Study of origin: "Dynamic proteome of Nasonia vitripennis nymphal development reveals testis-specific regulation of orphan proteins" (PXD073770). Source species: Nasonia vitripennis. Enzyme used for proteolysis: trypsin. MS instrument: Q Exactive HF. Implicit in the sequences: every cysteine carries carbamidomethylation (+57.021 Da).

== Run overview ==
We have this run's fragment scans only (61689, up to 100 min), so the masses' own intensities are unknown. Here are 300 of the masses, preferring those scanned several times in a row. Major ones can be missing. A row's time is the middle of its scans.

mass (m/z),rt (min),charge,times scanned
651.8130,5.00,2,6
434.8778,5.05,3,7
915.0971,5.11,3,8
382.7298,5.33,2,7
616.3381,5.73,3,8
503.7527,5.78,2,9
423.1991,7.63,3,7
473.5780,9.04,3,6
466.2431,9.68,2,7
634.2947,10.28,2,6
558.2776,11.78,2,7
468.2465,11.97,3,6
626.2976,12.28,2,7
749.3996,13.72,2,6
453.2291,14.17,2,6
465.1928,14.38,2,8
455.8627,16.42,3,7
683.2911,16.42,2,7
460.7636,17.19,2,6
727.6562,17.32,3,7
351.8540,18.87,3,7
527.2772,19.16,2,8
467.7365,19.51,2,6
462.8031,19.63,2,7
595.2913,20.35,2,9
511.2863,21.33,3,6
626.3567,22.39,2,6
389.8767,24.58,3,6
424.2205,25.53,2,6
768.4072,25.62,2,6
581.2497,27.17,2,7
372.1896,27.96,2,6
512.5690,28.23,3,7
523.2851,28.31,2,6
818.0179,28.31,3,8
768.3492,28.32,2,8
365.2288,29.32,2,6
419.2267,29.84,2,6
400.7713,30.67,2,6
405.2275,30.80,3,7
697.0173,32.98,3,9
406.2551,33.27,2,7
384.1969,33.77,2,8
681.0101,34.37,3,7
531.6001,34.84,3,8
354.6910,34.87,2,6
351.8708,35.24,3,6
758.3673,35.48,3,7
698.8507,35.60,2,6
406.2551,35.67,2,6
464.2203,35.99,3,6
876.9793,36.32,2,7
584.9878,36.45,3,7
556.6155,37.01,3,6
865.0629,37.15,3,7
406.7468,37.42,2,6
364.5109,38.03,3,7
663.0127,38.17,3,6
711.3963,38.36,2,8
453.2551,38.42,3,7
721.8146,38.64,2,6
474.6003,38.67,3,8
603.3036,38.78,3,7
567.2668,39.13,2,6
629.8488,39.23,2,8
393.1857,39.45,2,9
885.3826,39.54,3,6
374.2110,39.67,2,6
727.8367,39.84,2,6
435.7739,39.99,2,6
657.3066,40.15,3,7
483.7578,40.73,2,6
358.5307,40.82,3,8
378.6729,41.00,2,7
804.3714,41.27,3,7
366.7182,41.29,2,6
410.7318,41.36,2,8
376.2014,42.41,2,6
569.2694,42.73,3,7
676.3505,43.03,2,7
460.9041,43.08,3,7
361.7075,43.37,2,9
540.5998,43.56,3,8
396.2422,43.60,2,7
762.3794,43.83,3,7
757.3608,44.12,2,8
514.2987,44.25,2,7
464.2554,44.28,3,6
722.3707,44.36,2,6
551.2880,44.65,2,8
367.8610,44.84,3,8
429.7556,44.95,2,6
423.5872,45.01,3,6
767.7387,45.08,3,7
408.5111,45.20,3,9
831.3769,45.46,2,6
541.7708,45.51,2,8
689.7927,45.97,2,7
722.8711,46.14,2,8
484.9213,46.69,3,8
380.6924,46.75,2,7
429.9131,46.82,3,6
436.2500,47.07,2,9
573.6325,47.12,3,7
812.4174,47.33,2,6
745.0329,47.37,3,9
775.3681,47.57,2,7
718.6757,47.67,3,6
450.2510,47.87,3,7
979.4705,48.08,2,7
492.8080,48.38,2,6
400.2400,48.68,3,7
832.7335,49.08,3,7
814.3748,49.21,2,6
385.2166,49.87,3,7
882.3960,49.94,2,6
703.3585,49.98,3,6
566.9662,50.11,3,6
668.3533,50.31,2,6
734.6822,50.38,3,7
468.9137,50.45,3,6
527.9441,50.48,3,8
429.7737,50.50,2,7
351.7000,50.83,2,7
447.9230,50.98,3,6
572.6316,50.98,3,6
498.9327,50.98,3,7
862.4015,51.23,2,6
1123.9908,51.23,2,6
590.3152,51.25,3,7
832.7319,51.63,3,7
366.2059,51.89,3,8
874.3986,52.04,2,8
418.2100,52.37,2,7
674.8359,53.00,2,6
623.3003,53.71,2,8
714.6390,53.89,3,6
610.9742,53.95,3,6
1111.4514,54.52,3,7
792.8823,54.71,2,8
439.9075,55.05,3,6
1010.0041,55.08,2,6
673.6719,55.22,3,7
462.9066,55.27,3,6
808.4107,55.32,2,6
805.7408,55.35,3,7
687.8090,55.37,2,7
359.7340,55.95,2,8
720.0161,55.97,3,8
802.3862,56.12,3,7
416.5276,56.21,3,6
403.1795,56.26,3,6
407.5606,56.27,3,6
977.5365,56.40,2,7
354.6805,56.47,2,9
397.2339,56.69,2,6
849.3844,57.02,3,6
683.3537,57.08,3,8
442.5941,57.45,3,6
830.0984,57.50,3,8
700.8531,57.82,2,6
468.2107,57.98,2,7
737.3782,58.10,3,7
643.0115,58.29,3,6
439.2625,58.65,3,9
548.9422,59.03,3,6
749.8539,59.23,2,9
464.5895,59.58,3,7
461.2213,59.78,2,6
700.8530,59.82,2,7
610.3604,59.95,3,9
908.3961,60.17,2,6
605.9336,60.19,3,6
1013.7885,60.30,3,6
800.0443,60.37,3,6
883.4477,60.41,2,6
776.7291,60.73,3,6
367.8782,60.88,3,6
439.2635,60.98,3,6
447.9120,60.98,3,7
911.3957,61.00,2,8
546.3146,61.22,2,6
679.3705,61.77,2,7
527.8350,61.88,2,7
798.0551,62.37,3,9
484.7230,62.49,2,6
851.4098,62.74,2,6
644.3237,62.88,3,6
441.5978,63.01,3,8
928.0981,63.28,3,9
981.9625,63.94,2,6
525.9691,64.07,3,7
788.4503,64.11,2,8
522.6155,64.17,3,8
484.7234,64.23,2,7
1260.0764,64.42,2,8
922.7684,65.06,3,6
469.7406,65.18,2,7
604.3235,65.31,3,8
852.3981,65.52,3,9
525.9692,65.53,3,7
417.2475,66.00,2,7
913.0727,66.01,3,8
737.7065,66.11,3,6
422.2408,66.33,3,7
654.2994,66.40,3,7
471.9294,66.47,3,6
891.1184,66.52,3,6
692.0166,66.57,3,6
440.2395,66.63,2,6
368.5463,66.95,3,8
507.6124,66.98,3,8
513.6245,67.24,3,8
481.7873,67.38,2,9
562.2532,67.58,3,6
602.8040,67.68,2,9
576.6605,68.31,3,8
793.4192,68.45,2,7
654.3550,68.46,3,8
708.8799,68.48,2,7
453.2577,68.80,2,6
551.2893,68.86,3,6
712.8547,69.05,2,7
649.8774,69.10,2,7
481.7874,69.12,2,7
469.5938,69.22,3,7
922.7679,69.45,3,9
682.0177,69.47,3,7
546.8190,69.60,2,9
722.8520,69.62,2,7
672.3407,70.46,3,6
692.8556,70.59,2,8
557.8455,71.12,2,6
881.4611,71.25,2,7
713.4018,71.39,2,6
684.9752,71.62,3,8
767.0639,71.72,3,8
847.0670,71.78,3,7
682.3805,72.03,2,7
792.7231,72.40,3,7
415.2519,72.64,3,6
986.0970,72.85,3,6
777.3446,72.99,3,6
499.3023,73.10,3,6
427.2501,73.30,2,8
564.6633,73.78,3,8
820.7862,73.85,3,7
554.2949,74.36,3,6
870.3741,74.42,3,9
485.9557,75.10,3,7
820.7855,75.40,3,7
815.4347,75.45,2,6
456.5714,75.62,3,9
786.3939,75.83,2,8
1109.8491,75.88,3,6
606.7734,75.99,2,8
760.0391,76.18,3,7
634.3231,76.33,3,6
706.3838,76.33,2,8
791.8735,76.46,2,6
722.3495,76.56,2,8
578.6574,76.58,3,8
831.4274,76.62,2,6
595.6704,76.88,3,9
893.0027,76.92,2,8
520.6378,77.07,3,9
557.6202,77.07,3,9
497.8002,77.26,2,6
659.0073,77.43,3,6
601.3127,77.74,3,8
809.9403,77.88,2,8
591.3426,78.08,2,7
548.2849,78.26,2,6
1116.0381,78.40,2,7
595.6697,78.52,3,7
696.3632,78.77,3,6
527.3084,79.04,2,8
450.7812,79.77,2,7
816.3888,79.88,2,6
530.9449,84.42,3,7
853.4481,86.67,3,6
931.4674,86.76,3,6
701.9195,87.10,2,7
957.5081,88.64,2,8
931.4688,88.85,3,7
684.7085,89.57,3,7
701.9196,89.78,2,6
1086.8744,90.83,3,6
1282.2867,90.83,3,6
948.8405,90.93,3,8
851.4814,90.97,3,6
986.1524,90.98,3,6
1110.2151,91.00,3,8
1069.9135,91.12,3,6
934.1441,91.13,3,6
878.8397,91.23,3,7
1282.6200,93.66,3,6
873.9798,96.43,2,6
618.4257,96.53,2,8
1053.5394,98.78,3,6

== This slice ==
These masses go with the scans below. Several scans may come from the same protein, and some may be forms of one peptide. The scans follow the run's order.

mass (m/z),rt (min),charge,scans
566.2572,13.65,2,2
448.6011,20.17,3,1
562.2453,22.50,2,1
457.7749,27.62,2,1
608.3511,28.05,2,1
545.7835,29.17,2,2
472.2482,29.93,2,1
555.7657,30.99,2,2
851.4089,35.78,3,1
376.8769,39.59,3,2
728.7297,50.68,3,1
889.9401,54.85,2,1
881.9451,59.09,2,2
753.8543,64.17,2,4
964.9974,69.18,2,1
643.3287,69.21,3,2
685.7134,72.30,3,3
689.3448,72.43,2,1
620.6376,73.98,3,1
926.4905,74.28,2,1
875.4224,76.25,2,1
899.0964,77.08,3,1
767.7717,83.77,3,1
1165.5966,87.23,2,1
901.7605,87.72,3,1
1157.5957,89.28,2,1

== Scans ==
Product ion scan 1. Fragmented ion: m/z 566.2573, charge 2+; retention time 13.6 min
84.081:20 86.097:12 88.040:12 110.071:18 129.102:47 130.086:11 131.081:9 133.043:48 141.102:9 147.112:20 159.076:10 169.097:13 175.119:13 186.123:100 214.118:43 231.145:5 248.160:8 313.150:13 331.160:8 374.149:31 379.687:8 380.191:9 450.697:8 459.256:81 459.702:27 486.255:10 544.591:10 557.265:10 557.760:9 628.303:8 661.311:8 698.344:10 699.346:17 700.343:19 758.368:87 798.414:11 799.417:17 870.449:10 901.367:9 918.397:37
Identified fragments:
84.081	imm K-17
88.040	imm D
129.102	y1-18
130.086	y1-17
133.043	imm C(cam)
147.112	y1
186.123	a2
214.118	b2
248.160	y2
313.150	int(PNT)
331.160	y6^2
374.149	b3
379.687	y7^2
450.697	y8-18^2
459.256	y4
459.702	y8^2
661.311	y6
758.368	y7
901.367	y8-17
918.397	y8
ID: NVCPSDPNTK (prob. 0.99)

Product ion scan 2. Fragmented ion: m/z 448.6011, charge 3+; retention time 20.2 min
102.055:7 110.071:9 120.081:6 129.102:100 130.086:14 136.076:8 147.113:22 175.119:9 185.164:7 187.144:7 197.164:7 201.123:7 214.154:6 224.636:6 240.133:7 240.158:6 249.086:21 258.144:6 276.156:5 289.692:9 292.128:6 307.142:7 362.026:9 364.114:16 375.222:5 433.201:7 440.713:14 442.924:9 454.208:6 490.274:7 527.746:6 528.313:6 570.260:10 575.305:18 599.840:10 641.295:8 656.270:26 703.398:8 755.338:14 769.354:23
Identified fragments:
102.055	imm E
120.081	b2-18^2
129.102	y1-18
130.086	y1-17
147.113	y1
240.133	b2-17
258.144	y2-18
276.156	y2
375.222	y3
442.924	p-17^3
528.313	b5
575.305	y5
599.840	y11-17^2
703.398	y6
ID: KQISALKAEVEK (prob. 0.99)

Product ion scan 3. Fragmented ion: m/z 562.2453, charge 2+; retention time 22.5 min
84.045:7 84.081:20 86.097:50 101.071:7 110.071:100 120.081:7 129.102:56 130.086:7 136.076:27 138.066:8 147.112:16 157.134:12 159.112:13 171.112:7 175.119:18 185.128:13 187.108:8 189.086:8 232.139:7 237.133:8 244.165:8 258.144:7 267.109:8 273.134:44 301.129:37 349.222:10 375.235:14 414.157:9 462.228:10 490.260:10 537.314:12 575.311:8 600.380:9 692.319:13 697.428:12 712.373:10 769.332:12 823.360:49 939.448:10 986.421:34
Identified fragments:
86.097	imm L/I
110.071	imm H
136.076	imm Y
175.119	y1
273.134	a2
301.129	b2
375.235	y3
414.157	b3-18
490.260	y4
692.319	y6
823.360	y7
986.421	y8
ID: HYMSDDLSR (prob. 0.99)

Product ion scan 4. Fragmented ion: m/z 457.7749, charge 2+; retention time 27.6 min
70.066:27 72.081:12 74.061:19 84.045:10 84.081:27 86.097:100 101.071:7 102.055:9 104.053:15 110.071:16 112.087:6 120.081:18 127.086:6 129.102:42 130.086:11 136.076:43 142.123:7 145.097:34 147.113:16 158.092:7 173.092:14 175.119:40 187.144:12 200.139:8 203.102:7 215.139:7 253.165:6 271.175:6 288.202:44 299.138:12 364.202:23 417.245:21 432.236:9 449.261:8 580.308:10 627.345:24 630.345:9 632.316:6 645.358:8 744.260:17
Identified fragments:
84.045	imm E-18
86.097	imm L/I
102.055	imm E
112.087	imm R-17
158.092	y1-17
175.119	y1
253.165	b2-17
271.175	y2-17
288.202	y2
417.245	y3
449.261	p-17^2
627.345	b5
645.358	y5
ID: IRDLEIR (prob. 0.90)

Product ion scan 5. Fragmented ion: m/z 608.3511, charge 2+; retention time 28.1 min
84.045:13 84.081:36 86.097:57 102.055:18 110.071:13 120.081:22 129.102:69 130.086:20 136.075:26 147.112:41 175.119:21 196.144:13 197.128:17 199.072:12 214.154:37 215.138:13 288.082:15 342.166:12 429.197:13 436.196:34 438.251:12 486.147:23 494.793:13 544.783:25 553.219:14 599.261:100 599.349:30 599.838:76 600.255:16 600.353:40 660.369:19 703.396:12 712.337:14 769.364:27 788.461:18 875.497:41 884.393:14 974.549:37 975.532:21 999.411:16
Identified fragments:
84.045	imm E-18
84.081	imm K-17
86.097	imm L/I
102.055	imm E
129.102	y1-18
130.086	y1-17
147.112	y1
214.154	a2
429.197	int(AEVE)
599.349	p-18^2
599.838	p-17^2
703.396	y6
974.549	y9
ID: QISALKAEVEK (prob. 0.90)

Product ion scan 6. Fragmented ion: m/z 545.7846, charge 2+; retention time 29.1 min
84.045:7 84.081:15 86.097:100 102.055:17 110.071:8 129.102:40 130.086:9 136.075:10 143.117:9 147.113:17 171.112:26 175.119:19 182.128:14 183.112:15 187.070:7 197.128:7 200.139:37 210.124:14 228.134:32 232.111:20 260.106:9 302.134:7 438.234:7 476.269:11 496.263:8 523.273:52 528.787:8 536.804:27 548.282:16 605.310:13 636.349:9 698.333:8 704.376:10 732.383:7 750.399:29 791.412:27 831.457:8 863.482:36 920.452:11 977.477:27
Identified fragments:
84.045	imm E-18
84.081	imm K-17
86.097	imm L/I
102.055	imm E
129.102	y1-18
130.086	y1-17
143.117	a2
147.113	y1
171.112	b2
476.269	y4
605.310	y5
698.333	b7-18
704.376	y6
791.412	y7
920.452	y8
977.477	y9
ID: LGESVETVEK (prob. 0.99)

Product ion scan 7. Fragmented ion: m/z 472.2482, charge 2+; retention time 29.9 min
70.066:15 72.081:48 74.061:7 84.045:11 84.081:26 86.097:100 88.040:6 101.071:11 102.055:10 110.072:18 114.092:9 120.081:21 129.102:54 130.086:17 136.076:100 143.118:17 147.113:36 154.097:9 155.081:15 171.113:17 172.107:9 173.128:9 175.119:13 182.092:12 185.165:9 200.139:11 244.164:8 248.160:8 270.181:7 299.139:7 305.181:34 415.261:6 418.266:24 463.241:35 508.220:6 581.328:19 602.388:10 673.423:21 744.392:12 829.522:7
Identified fragments:
74.061	imm T
84.045	imm Q-17
84.081	imm K-17
86.097	imm L/I
101.071	a1
129.102	y1-18
130.086	y1-17
136.076	imm Y
143.118	int(IG-28)
147.113	y1
171.113	int(IG)
172.107	a2
182.092	b2-18
248.160	y2
305.181	y3
418.266	y4
463.241	p-18^2
508.220	b4-18
581.328	y5
744.392	y6
ID: QAYYIGTK (prob. 0.99)

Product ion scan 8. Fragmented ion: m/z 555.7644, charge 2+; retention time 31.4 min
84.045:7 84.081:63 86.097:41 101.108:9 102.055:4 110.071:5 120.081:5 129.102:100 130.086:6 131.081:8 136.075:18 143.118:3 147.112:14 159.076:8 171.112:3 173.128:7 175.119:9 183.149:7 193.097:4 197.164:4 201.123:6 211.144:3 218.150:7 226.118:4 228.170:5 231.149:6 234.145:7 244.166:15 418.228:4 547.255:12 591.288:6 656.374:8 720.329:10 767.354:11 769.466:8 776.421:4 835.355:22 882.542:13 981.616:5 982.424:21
Identified fragments:
84.045	imm E-18
84.081	imm K-17
101.108	a1
102.055	imm E
120.081	imm F
175.119	y1
547.255	p-17^2
591.288	y4
720.329	y5
835.355	y6
982.424	y7
ID: KFDEWTER (prob. 0.99)

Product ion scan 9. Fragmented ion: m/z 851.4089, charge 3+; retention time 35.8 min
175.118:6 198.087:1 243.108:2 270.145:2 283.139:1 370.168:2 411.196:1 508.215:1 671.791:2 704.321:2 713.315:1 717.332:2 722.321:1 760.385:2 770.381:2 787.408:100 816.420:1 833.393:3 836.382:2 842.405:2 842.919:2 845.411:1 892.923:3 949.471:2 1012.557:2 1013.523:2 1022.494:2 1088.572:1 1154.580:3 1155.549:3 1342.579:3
Identified fragments:
175.118	y1
243.108	b2
508.215	b5-18
816.420	y7
836.382	b8-18
845.411	p-17^3
892.923	y17^2
949.471	y18^2
1012.557	y9
ID: QNPN[Deamidated]AQISEGVDGNNPVENQAAKR via the M+1 peak (prob. 0.45) or QNPNAQ[Deamidated]ISEGVDGNNPVENQAAKR via the M+1 peak (prob. 0.20) or QNPNAQISEGVDGNNPVENQAAKR via the M+2 peak (prob. 0.10) or QN[Deamidated]PNAQISEGVDGNNPVENQAAKR via the M+1 peak (prob. 0.10)

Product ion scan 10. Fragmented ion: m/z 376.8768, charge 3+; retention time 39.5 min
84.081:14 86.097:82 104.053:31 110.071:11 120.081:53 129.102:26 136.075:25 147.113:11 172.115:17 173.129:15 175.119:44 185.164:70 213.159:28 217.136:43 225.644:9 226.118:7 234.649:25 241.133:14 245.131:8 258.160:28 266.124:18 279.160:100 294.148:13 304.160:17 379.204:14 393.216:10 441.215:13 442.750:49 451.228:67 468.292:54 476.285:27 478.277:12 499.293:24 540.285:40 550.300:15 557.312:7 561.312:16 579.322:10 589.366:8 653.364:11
Identified fragments:
86.097	imm L/I
110.071	imm H
120.081	imm F
175.119	y1
226.118	y3^2
266.124	b3
304.160	y2
379.204	b4
451.228	y3
478.277	b5
550.300	y4
561.312	b6-18
579.322	b6
ID: AGHLVTVFER (prob. 0.90) or MLVIDPERR (prob. 0.05)

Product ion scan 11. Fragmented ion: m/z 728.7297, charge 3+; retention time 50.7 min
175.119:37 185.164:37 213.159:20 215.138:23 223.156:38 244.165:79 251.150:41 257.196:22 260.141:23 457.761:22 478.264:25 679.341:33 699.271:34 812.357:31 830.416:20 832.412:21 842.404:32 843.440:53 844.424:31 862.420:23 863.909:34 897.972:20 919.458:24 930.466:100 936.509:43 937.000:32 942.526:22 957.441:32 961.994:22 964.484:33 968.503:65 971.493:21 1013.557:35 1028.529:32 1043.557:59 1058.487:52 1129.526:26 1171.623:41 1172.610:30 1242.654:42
Identified fragments:
215.138	int(LT)
223.156	int(HL-28)
244.165	y2
251.150	int(HL)
257.196	b2
478.264	y4
843.440	y7
930.466	y8
942.526	b8
961.994	b17-18^2
964.484	y17^2
1013.557	b9
1028.529	y18^2
1043.557	y9
1171.623	y10
1242.654	y11
ID: KKLTDEQVAQLSDHLSFPK (prob. 0.99)

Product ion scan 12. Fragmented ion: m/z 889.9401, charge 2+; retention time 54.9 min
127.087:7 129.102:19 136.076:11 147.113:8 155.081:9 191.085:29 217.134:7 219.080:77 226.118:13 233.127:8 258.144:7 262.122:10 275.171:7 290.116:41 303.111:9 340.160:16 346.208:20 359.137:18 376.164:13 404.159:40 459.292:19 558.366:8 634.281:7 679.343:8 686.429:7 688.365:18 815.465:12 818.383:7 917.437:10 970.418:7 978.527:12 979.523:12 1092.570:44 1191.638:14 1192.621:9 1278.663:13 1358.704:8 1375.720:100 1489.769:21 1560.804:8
Identified fragments:
129.102	y1-18
136.076	imm Y
147.113	y1
155.081	b2-64
191.085	a2
219.080	b2
226.118	b3-64
258.144	y2-17
262.122	a3
275.171	y2
290.116	b3
340.160	b4-64
346.208	y3
376.164	a4
404.159	b4
459.292	y4
558.366	y5
686.429	y6
688.365	y12^2
815.465	y7
978.527	y8
979.523	y8 iso1
1092.570	y9
1191.638	y10
1278.663	y11
1358.704	y12-17
1375.720	y12
1489.769	y13
1560.804	y14
ID: M[Oxidation]AANPSVNYEQVLAQK (prob. 0.99)

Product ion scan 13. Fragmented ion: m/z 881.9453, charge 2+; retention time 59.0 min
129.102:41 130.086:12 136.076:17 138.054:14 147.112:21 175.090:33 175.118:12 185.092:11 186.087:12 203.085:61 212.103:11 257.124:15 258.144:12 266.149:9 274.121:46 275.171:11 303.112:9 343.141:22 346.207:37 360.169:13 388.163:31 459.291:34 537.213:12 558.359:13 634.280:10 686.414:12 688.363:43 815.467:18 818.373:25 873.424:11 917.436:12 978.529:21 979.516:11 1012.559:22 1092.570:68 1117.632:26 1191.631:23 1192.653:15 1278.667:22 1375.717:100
Compared with scan 12, this peptide measures about 15.99 Da lighter. Shared peaks include that scan's y6, y7, y8, y9, y10, y11, y12 and y12^2. Moved by the same mass: that scan's b2 to 203.085, b3 to 274.121, b4 to 388.163.
Identified fragments:
129.102	y1-18
130.086	y1-17
136.076	imm Y
147.112	y1
175.090	a2
185.092	int(PS)
186.087	int(AN)
203.085	b2
212.103	int(NP)
257.124	int(AAN)
258.144	y2-17
274.121	b3
275.171	y2
346.207	y3
360.169	a4
388.163	b4
459.291	y4
558.359	y5
686.414	y6
688.363	y12^2
815.467	y7
873.424	p-17^2
978.529	y8
1092.570	y9
1191.631	y10
1278.667	y11
1375.717	y12
ID: MAANPSVNYEQVLAQK (prob. 0.99)

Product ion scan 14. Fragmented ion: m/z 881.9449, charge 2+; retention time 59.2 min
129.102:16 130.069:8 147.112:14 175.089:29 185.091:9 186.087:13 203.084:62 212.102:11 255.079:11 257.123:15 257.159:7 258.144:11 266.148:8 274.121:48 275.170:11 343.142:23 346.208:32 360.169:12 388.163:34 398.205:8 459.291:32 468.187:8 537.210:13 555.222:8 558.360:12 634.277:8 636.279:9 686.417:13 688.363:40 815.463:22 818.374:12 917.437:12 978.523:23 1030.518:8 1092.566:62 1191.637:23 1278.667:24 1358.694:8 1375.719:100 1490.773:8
The same precursor as scan 13 and at about the same time. Recurring here: scan 13's y6, y7, y8, y9, y10, y11, y12 and y12^2.
Identified fragments:
129.102	y1-18
147.112	y1
175.089	a2
185.091	int(PS)
186.087	int(AN)
203.084	b2
212.102	int(NP)
257.123	int(AAN)
257.159	y2-18
258.144	y2-17
274.121	b3
275.170	y2
346.208	y3
360.169	a4
388.163	b4
398.205	int(NPSV)
459.291	y4
468.187	b5-17
555.222	b6-17
558.360	y5
686.417	y6
688.363	y12^2
815.463	y7
978.523	y8
1092.566	y9
1191.637	y10
1278.667	y11
1358.694	y12-17
1375.719	y12
ID: MAANPSVNYEQVLAQK (prob. 0.99)

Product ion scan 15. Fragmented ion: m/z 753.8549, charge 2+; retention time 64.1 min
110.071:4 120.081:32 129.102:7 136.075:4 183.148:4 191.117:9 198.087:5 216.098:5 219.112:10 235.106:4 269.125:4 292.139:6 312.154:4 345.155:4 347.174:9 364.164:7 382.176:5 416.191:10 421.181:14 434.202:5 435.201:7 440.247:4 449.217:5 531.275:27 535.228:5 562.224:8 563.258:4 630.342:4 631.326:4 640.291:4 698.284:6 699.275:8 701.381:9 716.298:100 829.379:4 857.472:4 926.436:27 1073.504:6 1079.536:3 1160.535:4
Identified fragments:
110.071	imm H
120.081	imm F
136.075	imm Y
191.117	a2
198.087	int(QS-18)
216.098	int(QS)
219.112	b2
235.106	int(SF)
292.139	int(PGH)
347.174	b3
416.191	b4-18
421.181	int(PGHE)
434.202	b4
535.228	int(PGHEN)
562.224	y4
563.258	b5-18
698.284	y6-18
699.275	y6-17
716.298	y6
829.379	y7
926.436	y8
1073.504	y9
1160.535	y10
ID: FAQSFPIPGHENY (prob. 0.99)

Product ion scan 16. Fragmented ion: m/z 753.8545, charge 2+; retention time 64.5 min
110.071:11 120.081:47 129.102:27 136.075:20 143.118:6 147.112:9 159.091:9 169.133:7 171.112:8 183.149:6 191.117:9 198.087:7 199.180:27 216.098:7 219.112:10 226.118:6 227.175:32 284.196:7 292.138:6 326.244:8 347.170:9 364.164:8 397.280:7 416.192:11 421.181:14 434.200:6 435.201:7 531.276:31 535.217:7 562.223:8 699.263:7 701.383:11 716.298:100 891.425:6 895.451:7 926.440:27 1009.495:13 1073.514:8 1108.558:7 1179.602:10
Same precursor as scan 15 and at about the same time. The peaks in common include scan 15's b2, b3, b4, y4, y6, y8 and y9.
Identified fragments:
110.071	imm H
120.081	imm F
136.075	imm Y
191.117	a2
198.087	int(QS-18)
216.098	int(QS)
219.112	b2
292.138	int(PGH)
347.170	b3
416.192	b4-18
421.181	int(PGHE)
434.200	b4
562.223	y4
699.263	y6-17
716.298	y6
926.440	y8
1073.514	y9
ID: FAQSFPIPGHENY (prob. 0.99)

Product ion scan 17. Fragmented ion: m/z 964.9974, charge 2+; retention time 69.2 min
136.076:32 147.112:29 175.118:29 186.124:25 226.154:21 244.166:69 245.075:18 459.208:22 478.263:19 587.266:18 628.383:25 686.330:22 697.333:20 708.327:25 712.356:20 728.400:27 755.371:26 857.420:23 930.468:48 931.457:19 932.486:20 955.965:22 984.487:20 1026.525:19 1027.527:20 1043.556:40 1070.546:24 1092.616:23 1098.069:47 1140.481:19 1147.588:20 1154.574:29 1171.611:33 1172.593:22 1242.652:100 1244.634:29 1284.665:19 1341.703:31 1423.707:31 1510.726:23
Identified fragments:
147.112	y1
226.154	y2-18
244.166	y2
245.075	int(DE)
459.208	b4
478.263	y4
587.266	b5
686.330	b6
728.400	y6
857.420	y15^2
930.468	y8
955.965	p-17^2
1026.525	y9-17
1027.527	y9-17 iso1
1043.556	y9
1154.574	y10-17
1171.611	y10
1242.652	y11
1341.703	y12
ID: LTDEQVAQLSDHLSFPK via the M+1 peak (prob. 0.99)

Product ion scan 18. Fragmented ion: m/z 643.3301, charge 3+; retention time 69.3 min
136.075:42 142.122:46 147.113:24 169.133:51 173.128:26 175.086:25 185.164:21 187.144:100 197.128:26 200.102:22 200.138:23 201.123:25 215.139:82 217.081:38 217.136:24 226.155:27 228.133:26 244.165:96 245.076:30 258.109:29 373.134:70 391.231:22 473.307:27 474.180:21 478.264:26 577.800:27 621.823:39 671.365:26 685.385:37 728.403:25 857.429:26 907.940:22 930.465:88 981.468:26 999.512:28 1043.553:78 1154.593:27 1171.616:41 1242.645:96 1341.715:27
Compared with scan 11, the neutral mass is about 256.20 Da lighter. Recurring here: scan 11's y2, y4, y8, y9, y10 and y11.
Identified fragments:
147.113	y1
173.128	int(LS-28)
187.144	a2
197.128	b2-18
200.102	int(AQ)
200.138	int(QV-28)
201.123	int(LS)
215.139	b2
217.081	int(TD)
226.155	y2-18
228.133	int(QV)
244.165	y2
245.076	int(DE)
258.109	int(EQ)
373.134	int(DEQ)
391.231	y3
474.180	int(TDEQ)
478.264	y4
577.800	y10-17^2
621.823	y11^2
671.365	y12^2
728.403	y6
857.429	y15^2
907.940	y16^2
930.465	y8
1043.553	y9
1154.593	y10-17
1171.616	y10
1242.645	y11
1341.715	y12
ID: LTDEQVAQLSDHLSFPK (prob. 0.99)

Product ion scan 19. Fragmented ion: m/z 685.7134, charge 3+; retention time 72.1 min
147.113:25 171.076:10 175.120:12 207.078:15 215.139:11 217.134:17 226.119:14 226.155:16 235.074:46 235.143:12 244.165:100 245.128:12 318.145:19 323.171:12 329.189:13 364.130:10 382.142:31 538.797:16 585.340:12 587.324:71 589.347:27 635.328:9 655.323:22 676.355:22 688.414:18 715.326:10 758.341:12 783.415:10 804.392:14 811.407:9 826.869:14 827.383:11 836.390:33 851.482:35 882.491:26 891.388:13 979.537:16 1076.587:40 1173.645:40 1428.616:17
Identified fragments:
175.120	y1
323.171	int(PPQ)
329.189	y3
538.797	b10^2
587.324	y10^2
589.347	y5
655.323	int(PGNCLL)
688.414	y6
851.482	y7
882.491	b8
979.537	b9
1076.587	b10
1173.645	y10
ID: VKPGNCLLPPQYVFIGPR (prob. 0.90)

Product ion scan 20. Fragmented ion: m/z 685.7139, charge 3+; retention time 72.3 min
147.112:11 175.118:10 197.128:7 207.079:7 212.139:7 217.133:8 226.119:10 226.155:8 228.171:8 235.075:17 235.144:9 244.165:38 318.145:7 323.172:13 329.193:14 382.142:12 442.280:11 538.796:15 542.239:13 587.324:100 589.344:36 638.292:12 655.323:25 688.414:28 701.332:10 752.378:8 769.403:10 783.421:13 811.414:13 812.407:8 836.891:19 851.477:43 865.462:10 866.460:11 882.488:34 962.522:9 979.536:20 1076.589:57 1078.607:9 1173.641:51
The same precursor as scan 19 and at about the same time. Shared peaks include that scan's b10^2, y1, y3, y5, y6, y7, y10 and y10^2.
Identified fragments:
175.118	y1
226.119	int(PQ)
226.155	int(KP)
228.171	b2
323.172	int(PPQ)
329.193	y3
442.280	y4
538.796	b10^2
542.239	int(PGNCL)
587.324	y10^2
589.344	y5
655.323	int(PGNCLL)
688.414	y6
752.378	b7-17
769.403	b7
851.477	y7
865.462	b8-17
882.488	b8
962.522	b9-17
979.536	b9
1076.589	b10
1173.641	y10
ID: VKPGNCLLPPQYVFIGPR (prob. 0.99)

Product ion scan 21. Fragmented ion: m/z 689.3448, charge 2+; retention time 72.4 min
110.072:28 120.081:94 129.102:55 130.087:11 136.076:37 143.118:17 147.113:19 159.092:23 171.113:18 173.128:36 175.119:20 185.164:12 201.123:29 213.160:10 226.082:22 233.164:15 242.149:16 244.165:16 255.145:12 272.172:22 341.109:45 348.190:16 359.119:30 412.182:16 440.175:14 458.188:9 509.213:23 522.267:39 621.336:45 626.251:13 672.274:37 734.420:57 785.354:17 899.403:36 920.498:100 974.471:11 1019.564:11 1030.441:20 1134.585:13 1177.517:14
Identified fragments:
136.076	imm Y
159.092	imm W
175.119	y1
185.164	int(LV-28)
213.160	int(LV)
226.082	b2-18
255.145	y2-17
272.172	y2
341.109	b3-18
359.119	b3
440.175	b4-18
458.188	b4
522.267	y4
621.336	y5
626.251	b5-18
734.420	y6
920.498	y7
1019.564	y8
1134.585	y9
ID: ENDVWLVSYPR (prob. 0.99)

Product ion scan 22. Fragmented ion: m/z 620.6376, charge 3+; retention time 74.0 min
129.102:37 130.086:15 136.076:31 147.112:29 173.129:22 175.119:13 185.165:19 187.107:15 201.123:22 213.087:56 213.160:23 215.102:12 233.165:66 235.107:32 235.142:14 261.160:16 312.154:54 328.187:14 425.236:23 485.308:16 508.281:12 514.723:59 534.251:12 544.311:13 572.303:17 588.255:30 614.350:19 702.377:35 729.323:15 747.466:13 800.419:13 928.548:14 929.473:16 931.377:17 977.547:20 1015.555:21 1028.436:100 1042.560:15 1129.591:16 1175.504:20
Identified fragments:
175.119	y1
233.165	a2
261.160	b2
312.154	int(PDV)
328.187	int(DVL)
425.236	int(PDVL)
514.723	y9^2
544.311	a5
572.303	b5
588.255	y10^2
729.323	y6
931.377	y8
1028.436	y9
1175.504	y10
ID: LFPDVLFPSDSSEHNR (prob. 0.90)

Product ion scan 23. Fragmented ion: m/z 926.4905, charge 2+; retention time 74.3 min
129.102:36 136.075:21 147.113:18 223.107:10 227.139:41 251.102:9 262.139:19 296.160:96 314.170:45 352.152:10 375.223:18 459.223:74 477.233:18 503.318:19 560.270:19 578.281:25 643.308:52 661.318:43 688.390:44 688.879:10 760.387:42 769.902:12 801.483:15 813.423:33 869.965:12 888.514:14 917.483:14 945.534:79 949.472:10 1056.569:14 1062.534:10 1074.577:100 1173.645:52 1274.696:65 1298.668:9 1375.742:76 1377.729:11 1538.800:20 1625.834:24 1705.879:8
Identified fragments:
129.102	y1-18
136.075	imm Y
147.113	y1
223.107	int(SY-28)
227.139	b2
251.102	int(SY)
262.139	y2
296.160	b3-18
314.170	b3
352.152	int(SYT)
375.223	y3
459.223	b4-18
477.233	b4
503.318	y4
560.270	b5-18
578.281	b5
661.318	b6-18
760.387	b7-18
769.902	y14^2
801.483	y7
813.423	y15^2
869.965	y16^2
888.514	y8
917.483	p-18^2
945.534	y9
1056.569	y10-18
1074.577	y10
1173.645	y11
1274.696	y12
1375.742	y13
1538.800	y14
1625.834	y15
ID: [Acetyl]-AISYTTVEGSLGQKLDK (prob. 0.99)

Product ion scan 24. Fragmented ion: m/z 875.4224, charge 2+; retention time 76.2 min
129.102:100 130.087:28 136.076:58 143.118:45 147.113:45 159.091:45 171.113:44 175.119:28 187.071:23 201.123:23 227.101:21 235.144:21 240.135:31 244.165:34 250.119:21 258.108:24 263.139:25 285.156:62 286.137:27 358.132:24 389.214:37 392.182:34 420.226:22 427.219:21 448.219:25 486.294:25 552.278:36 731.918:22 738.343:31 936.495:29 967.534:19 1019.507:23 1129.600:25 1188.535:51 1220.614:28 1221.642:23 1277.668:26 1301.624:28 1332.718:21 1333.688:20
Identified fragments:
129.102	y1-18
130.087	y1-17
136.076	imm Y
143.118	a2
147.113	y1
159.091	imm W
171.113	b2
285.156	b3
389.214	y4
392.182	int(YID)
420.226	a4
448.219	b4
552.278	y5
1188.535	y10
1301.624	y11
ID: GINYIDTAYWYGQGK via the M+1 peak (prob. 0.99)

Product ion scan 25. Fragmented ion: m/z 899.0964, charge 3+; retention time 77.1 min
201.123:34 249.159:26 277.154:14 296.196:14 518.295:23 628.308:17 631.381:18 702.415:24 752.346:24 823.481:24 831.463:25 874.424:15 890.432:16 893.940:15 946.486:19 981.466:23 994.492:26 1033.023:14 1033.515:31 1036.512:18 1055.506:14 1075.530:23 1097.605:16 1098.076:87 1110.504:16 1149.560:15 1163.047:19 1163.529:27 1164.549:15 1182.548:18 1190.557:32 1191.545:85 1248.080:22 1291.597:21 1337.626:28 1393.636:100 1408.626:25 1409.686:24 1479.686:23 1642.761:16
Identified fragments:
201.123	b2
296.196	b3-18
518.295	y4
631.381	y5
702.415	y6
831.463	y7
946.486	y8
1075.530	y9
1182.548	y22-18^2
1190.557	y10
1191.545	y22^2
1248.080	y23^2
1291.597	y24^2
1337.626	y11
1479.686	y13
1642.761	y14
ID: LSLGGGTLGCHYAAFDEDEAIETIR (prob. 0.99)

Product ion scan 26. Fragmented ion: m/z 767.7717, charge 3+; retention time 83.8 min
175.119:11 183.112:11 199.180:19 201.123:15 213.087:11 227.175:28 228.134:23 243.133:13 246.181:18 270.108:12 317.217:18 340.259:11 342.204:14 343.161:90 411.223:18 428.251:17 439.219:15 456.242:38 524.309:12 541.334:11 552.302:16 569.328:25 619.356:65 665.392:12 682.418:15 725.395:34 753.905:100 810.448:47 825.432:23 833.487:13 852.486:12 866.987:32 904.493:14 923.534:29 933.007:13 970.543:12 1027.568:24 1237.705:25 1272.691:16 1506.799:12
Identified fragments:
199.180	int(IL-28)
213.087	int(PD)
227.175	int(IL)
228.134	b2
246.181	y2
270.108	int(GPD)
317.217	y3
340.259	int(ILL)
342.204	int(DIL)
343.161	b3
428.251	a4
439.219	b4-17
456.242	b4
541.334	y5-17
552.302	b5-17
569.328	b5
619.356	y11^2
665.392	b6-17
682.418	b6
725.395	y13^2
753.905	y14^2
810.448	y15^2
833.487	y7
866.987	y16^2
923.534	y17^2
970.543	y8
1027.568	y9
1237.705	y11
1506.799	y14
ID: LNDILLLGPDPLGHFQQIAVK (prob. 0.99)

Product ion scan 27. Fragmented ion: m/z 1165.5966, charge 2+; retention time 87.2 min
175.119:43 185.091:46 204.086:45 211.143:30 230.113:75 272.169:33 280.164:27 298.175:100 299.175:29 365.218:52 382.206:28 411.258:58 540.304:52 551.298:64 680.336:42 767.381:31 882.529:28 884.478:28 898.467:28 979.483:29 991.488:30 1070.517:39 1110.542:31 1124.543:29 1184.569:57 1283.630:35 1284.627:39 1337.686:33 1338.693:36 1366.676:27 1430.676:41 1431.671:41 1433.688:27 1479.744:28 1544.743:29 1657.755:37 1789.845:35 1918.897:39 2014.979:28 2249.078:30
Identified fragments:
185.091	b2
211.143	int(PL)
280.164	b3-18
298.175	b3
365.218	y3
411.258	b4
540.304	b5
551.298	y4
680.336	y5
767.381	b8-18
1070.517	y9
1284.627	y11
1431.671	y12
1544.743	y13
1789.845	y16
1918.897	y17
ID: SPLLESSALM[Oxidation]VN[Deamidated]GSFVEWFAK via the M+1 peak (prob. 0.70) or SPLLESSALM[Oxidation]VNGSFVEWFAK via the M+2 peak (prob. 0.20)

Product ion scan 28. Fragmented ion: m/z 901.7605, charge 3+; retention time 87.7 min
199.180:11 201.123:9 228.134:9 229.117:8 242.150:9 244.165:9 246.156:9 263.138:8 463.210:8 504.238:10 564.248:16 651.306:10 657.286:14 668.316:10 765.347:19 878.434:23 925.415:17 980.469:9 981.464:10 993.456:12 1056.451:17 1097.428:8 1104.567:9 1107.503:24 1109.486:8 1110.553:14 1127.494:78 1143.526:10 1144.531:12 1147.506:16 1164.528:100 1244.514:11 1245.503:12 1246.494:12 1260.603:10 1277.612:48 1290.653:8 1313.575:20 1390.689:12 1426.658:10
Identified fragments:
201.123	int(DL-28)
228.134	int(VQ)
229.117	int(DL)
246.156	y2
463.210	b8^2
504.238	y4
564.248	b10^2
651.306	y5
657.286	b11^2
668.316	b6
765.347	y6
878.434	y7
925.415	b8
993.456	y8
1056.451	b9
1107.503	y9
1109.486	b10-18
1127.494	b10
1147.506	y10-17
1164.528	y10
1260.603	y11-17
1277.612	y11
1313.575	b11
1390.689	y12
1426.658	b12
ID: TGSHWVQEMAWLIGNDLNFEEAR (prob. 0.99)

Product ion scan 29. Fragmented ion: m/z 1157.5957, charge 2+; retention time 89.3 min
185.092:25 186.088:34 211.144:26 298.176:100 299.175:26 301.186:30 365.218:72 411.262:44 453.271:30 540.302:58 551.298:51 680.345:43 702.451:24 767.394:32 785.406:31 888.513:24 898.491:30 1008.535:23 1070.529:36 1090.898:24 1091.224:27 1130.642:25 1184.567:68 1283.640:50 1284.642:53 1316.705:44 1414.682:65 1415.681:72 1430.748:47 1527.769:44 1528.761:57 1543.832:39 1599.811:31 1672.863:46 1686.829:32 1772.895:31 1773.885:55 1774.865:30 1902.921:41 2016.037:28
Identified fragments:
185.092	b2
211.144	int(PL)
298.176	b3
365.218	y3
411.262	b4
453.271	int(PLLE)
540.302	b5
551.298	y4
680.345	y5
767.394	b8-18
785.406	b8
898.491	b9
1070.529	y9
1184.567	y10
1283.640	y11
1284.642	y11 iso1
1414.682	y12
1415.681	y12 iso1
1527.769	y13
1528.761	y13 iso1
ID: SPLLESSALMVNGSFVEWFAK via the M+2 peak (prob. 0.85) or SPLLESSALMVN[Deamidated]GSFVEWFAK via the M+1 peak (prob. 0.10)

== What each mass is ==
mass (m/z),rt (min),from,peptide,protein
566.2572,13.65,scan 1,NVCPSDPNTK,Sulfotransferase domain-containing protein (A0A7M7GCU1)
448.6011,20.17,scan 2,KQISALKAEVEK,Serine hydroxymethyltransferase (A0A7M6UVA2)
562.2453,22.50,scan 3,HYMSDDLSR,Sulfotransferase domain-containing protein (A0A7M7GCU1)
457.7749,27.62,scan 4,IRDLEIR,Sulfotransferase domain-containing protein (A0A7M7GCU1)
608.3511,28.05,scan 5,QISALKAEVEK,Serine hydroxymethyltransferase (A0A7M6UVA2)
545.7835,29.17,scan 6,LGESVETVEK,Sulfotransferase domain-containing protein (A0A7M7GCU1)
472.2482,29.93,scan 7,QAYYIGTK,NADP-dependent oxidoreductase domain-containing protein (A0A7M7J559)
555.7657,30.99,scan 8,KFDEWTER,Sulfotransferase domain-containing protein (A0A7M7GCU1)
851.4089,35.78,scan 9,QNPN[Deamidated]AQISEGVDGNNPVENQAAKR via the M+1 peak (uncertain),GTP-binding protein 1 (A0A7M7Q4S4)
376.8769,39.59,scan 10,AGHLVTVFER,glutamate synthase (NADH) (A0A7M7QRP9)
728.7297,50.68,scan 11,KKLTDEQVAQLSDHLSFPK,Sulfotransferase domain-containing protein (A0A7M7GCU1)
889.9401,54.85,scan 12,M[Oxidation]AANPSVNYEQVLAQK,Sulfotransferase domain-containing protein (A0A7M7GCU1)
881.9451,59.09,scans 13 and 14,MAANPSVNYEQVLAQK,Sulfotransferase domain-containing protein (A0A7M7GCU1)
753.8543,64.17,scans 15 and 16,FAQSFPIPGHENY,Serine hydroxymethyltransferase (A0A7M6UVA2)
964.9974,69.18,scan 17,LTDEQVAQLSDHLSFPK via the M+1 peak,Sulfotransferase domain-containing protein (A0A7M7GCU1)
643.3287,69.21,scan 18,LTDEQVAQLSDHLSFPK,Sulfotransferase domain-containing protein (A0A7M7GCU1)
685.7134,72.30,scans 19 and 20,VKPGNCLLPPQYVFIGPR,Sulfotransferase domain-containing protein (A0A7M7GCU1)
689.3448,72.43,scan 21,ENDVWLVSYPR,Sulfotransferase domain-containing protein (A0A7M7GCU1)
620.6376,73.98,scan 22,LFPDVLFPSDSSEHNR,Stress-activated protein kinase JNK (A0A7M7IL70)
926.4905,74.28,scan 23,[Acetyl]-AISYTTVEGSLGQKLDK,Sulfotransferase domain-containing protein (A0A7M7GCU1)
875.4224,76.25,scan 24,GINYIDTAYWYGQGK via the M+1 peak,NADP-dependent oxidoreductase domain-containing protein (A0A7M7J559)
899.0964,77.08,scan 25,LSLGGGTLGCHYAAFDEDEAIETIR,NADP-dependent oxidoreductase domain-containing protein (A0A7M7J559)
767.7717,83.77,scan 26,LNDILLLGPDPLGHFQQIAVK,GTP-binding protein 1 (A0A7M7Q4S4)
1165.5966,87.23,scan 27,SPLLESSALM[Oxidation]VN[Deamidated]GSFVEWFAK via the M+1 peak (uncertain),Sulfotransferase domain-containing protein (A0A7M7GCU1)
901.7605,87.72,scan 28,TGSHWVQEMAWLIGNDLNFEEAR,Sulfotransferase domain-containing protein (A0A7M7GCU1)
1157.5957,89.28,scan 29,SPLLESSALMVNGSFVEWFAK via the M+2 peak,Sulfotransferase domain-containing protein (A0A7M7GCU1)

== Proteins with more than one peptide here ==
- Scans 1, 3, 4, 6, 8, 11, 12, 13, 14, 17, 18, 19, 20, 21, 23, 27, 28 and 29: 13 peptides of Sulfotransferase domain-containing protein (100116480, A0A7M7GCU1). These scans cover residues 2-18, 29-87, 95-125, 238-282 and 294-310 of its 326 residues.
- Scans 2, 5, 15 and 16: 3 peptides of Serine hydroxymethyltransferase (A0A7M6UVA2). These scans cover residues 466-490 of its 490 residues.
- Scans 7, 24 and 25: 3 peptides of NADP-dependent oxidoreductase domain-containing protein (100114845, A0A7M7J559). These scans cover residues 162-186, 192-206 and 221-228 of its 471 residues.
- Scans 9 and 26: 2 peptides of GTP-binding protein 1 (A0A7M7Q4S4). These scans cover residues 391-411 and 566-589 of its 632 residues.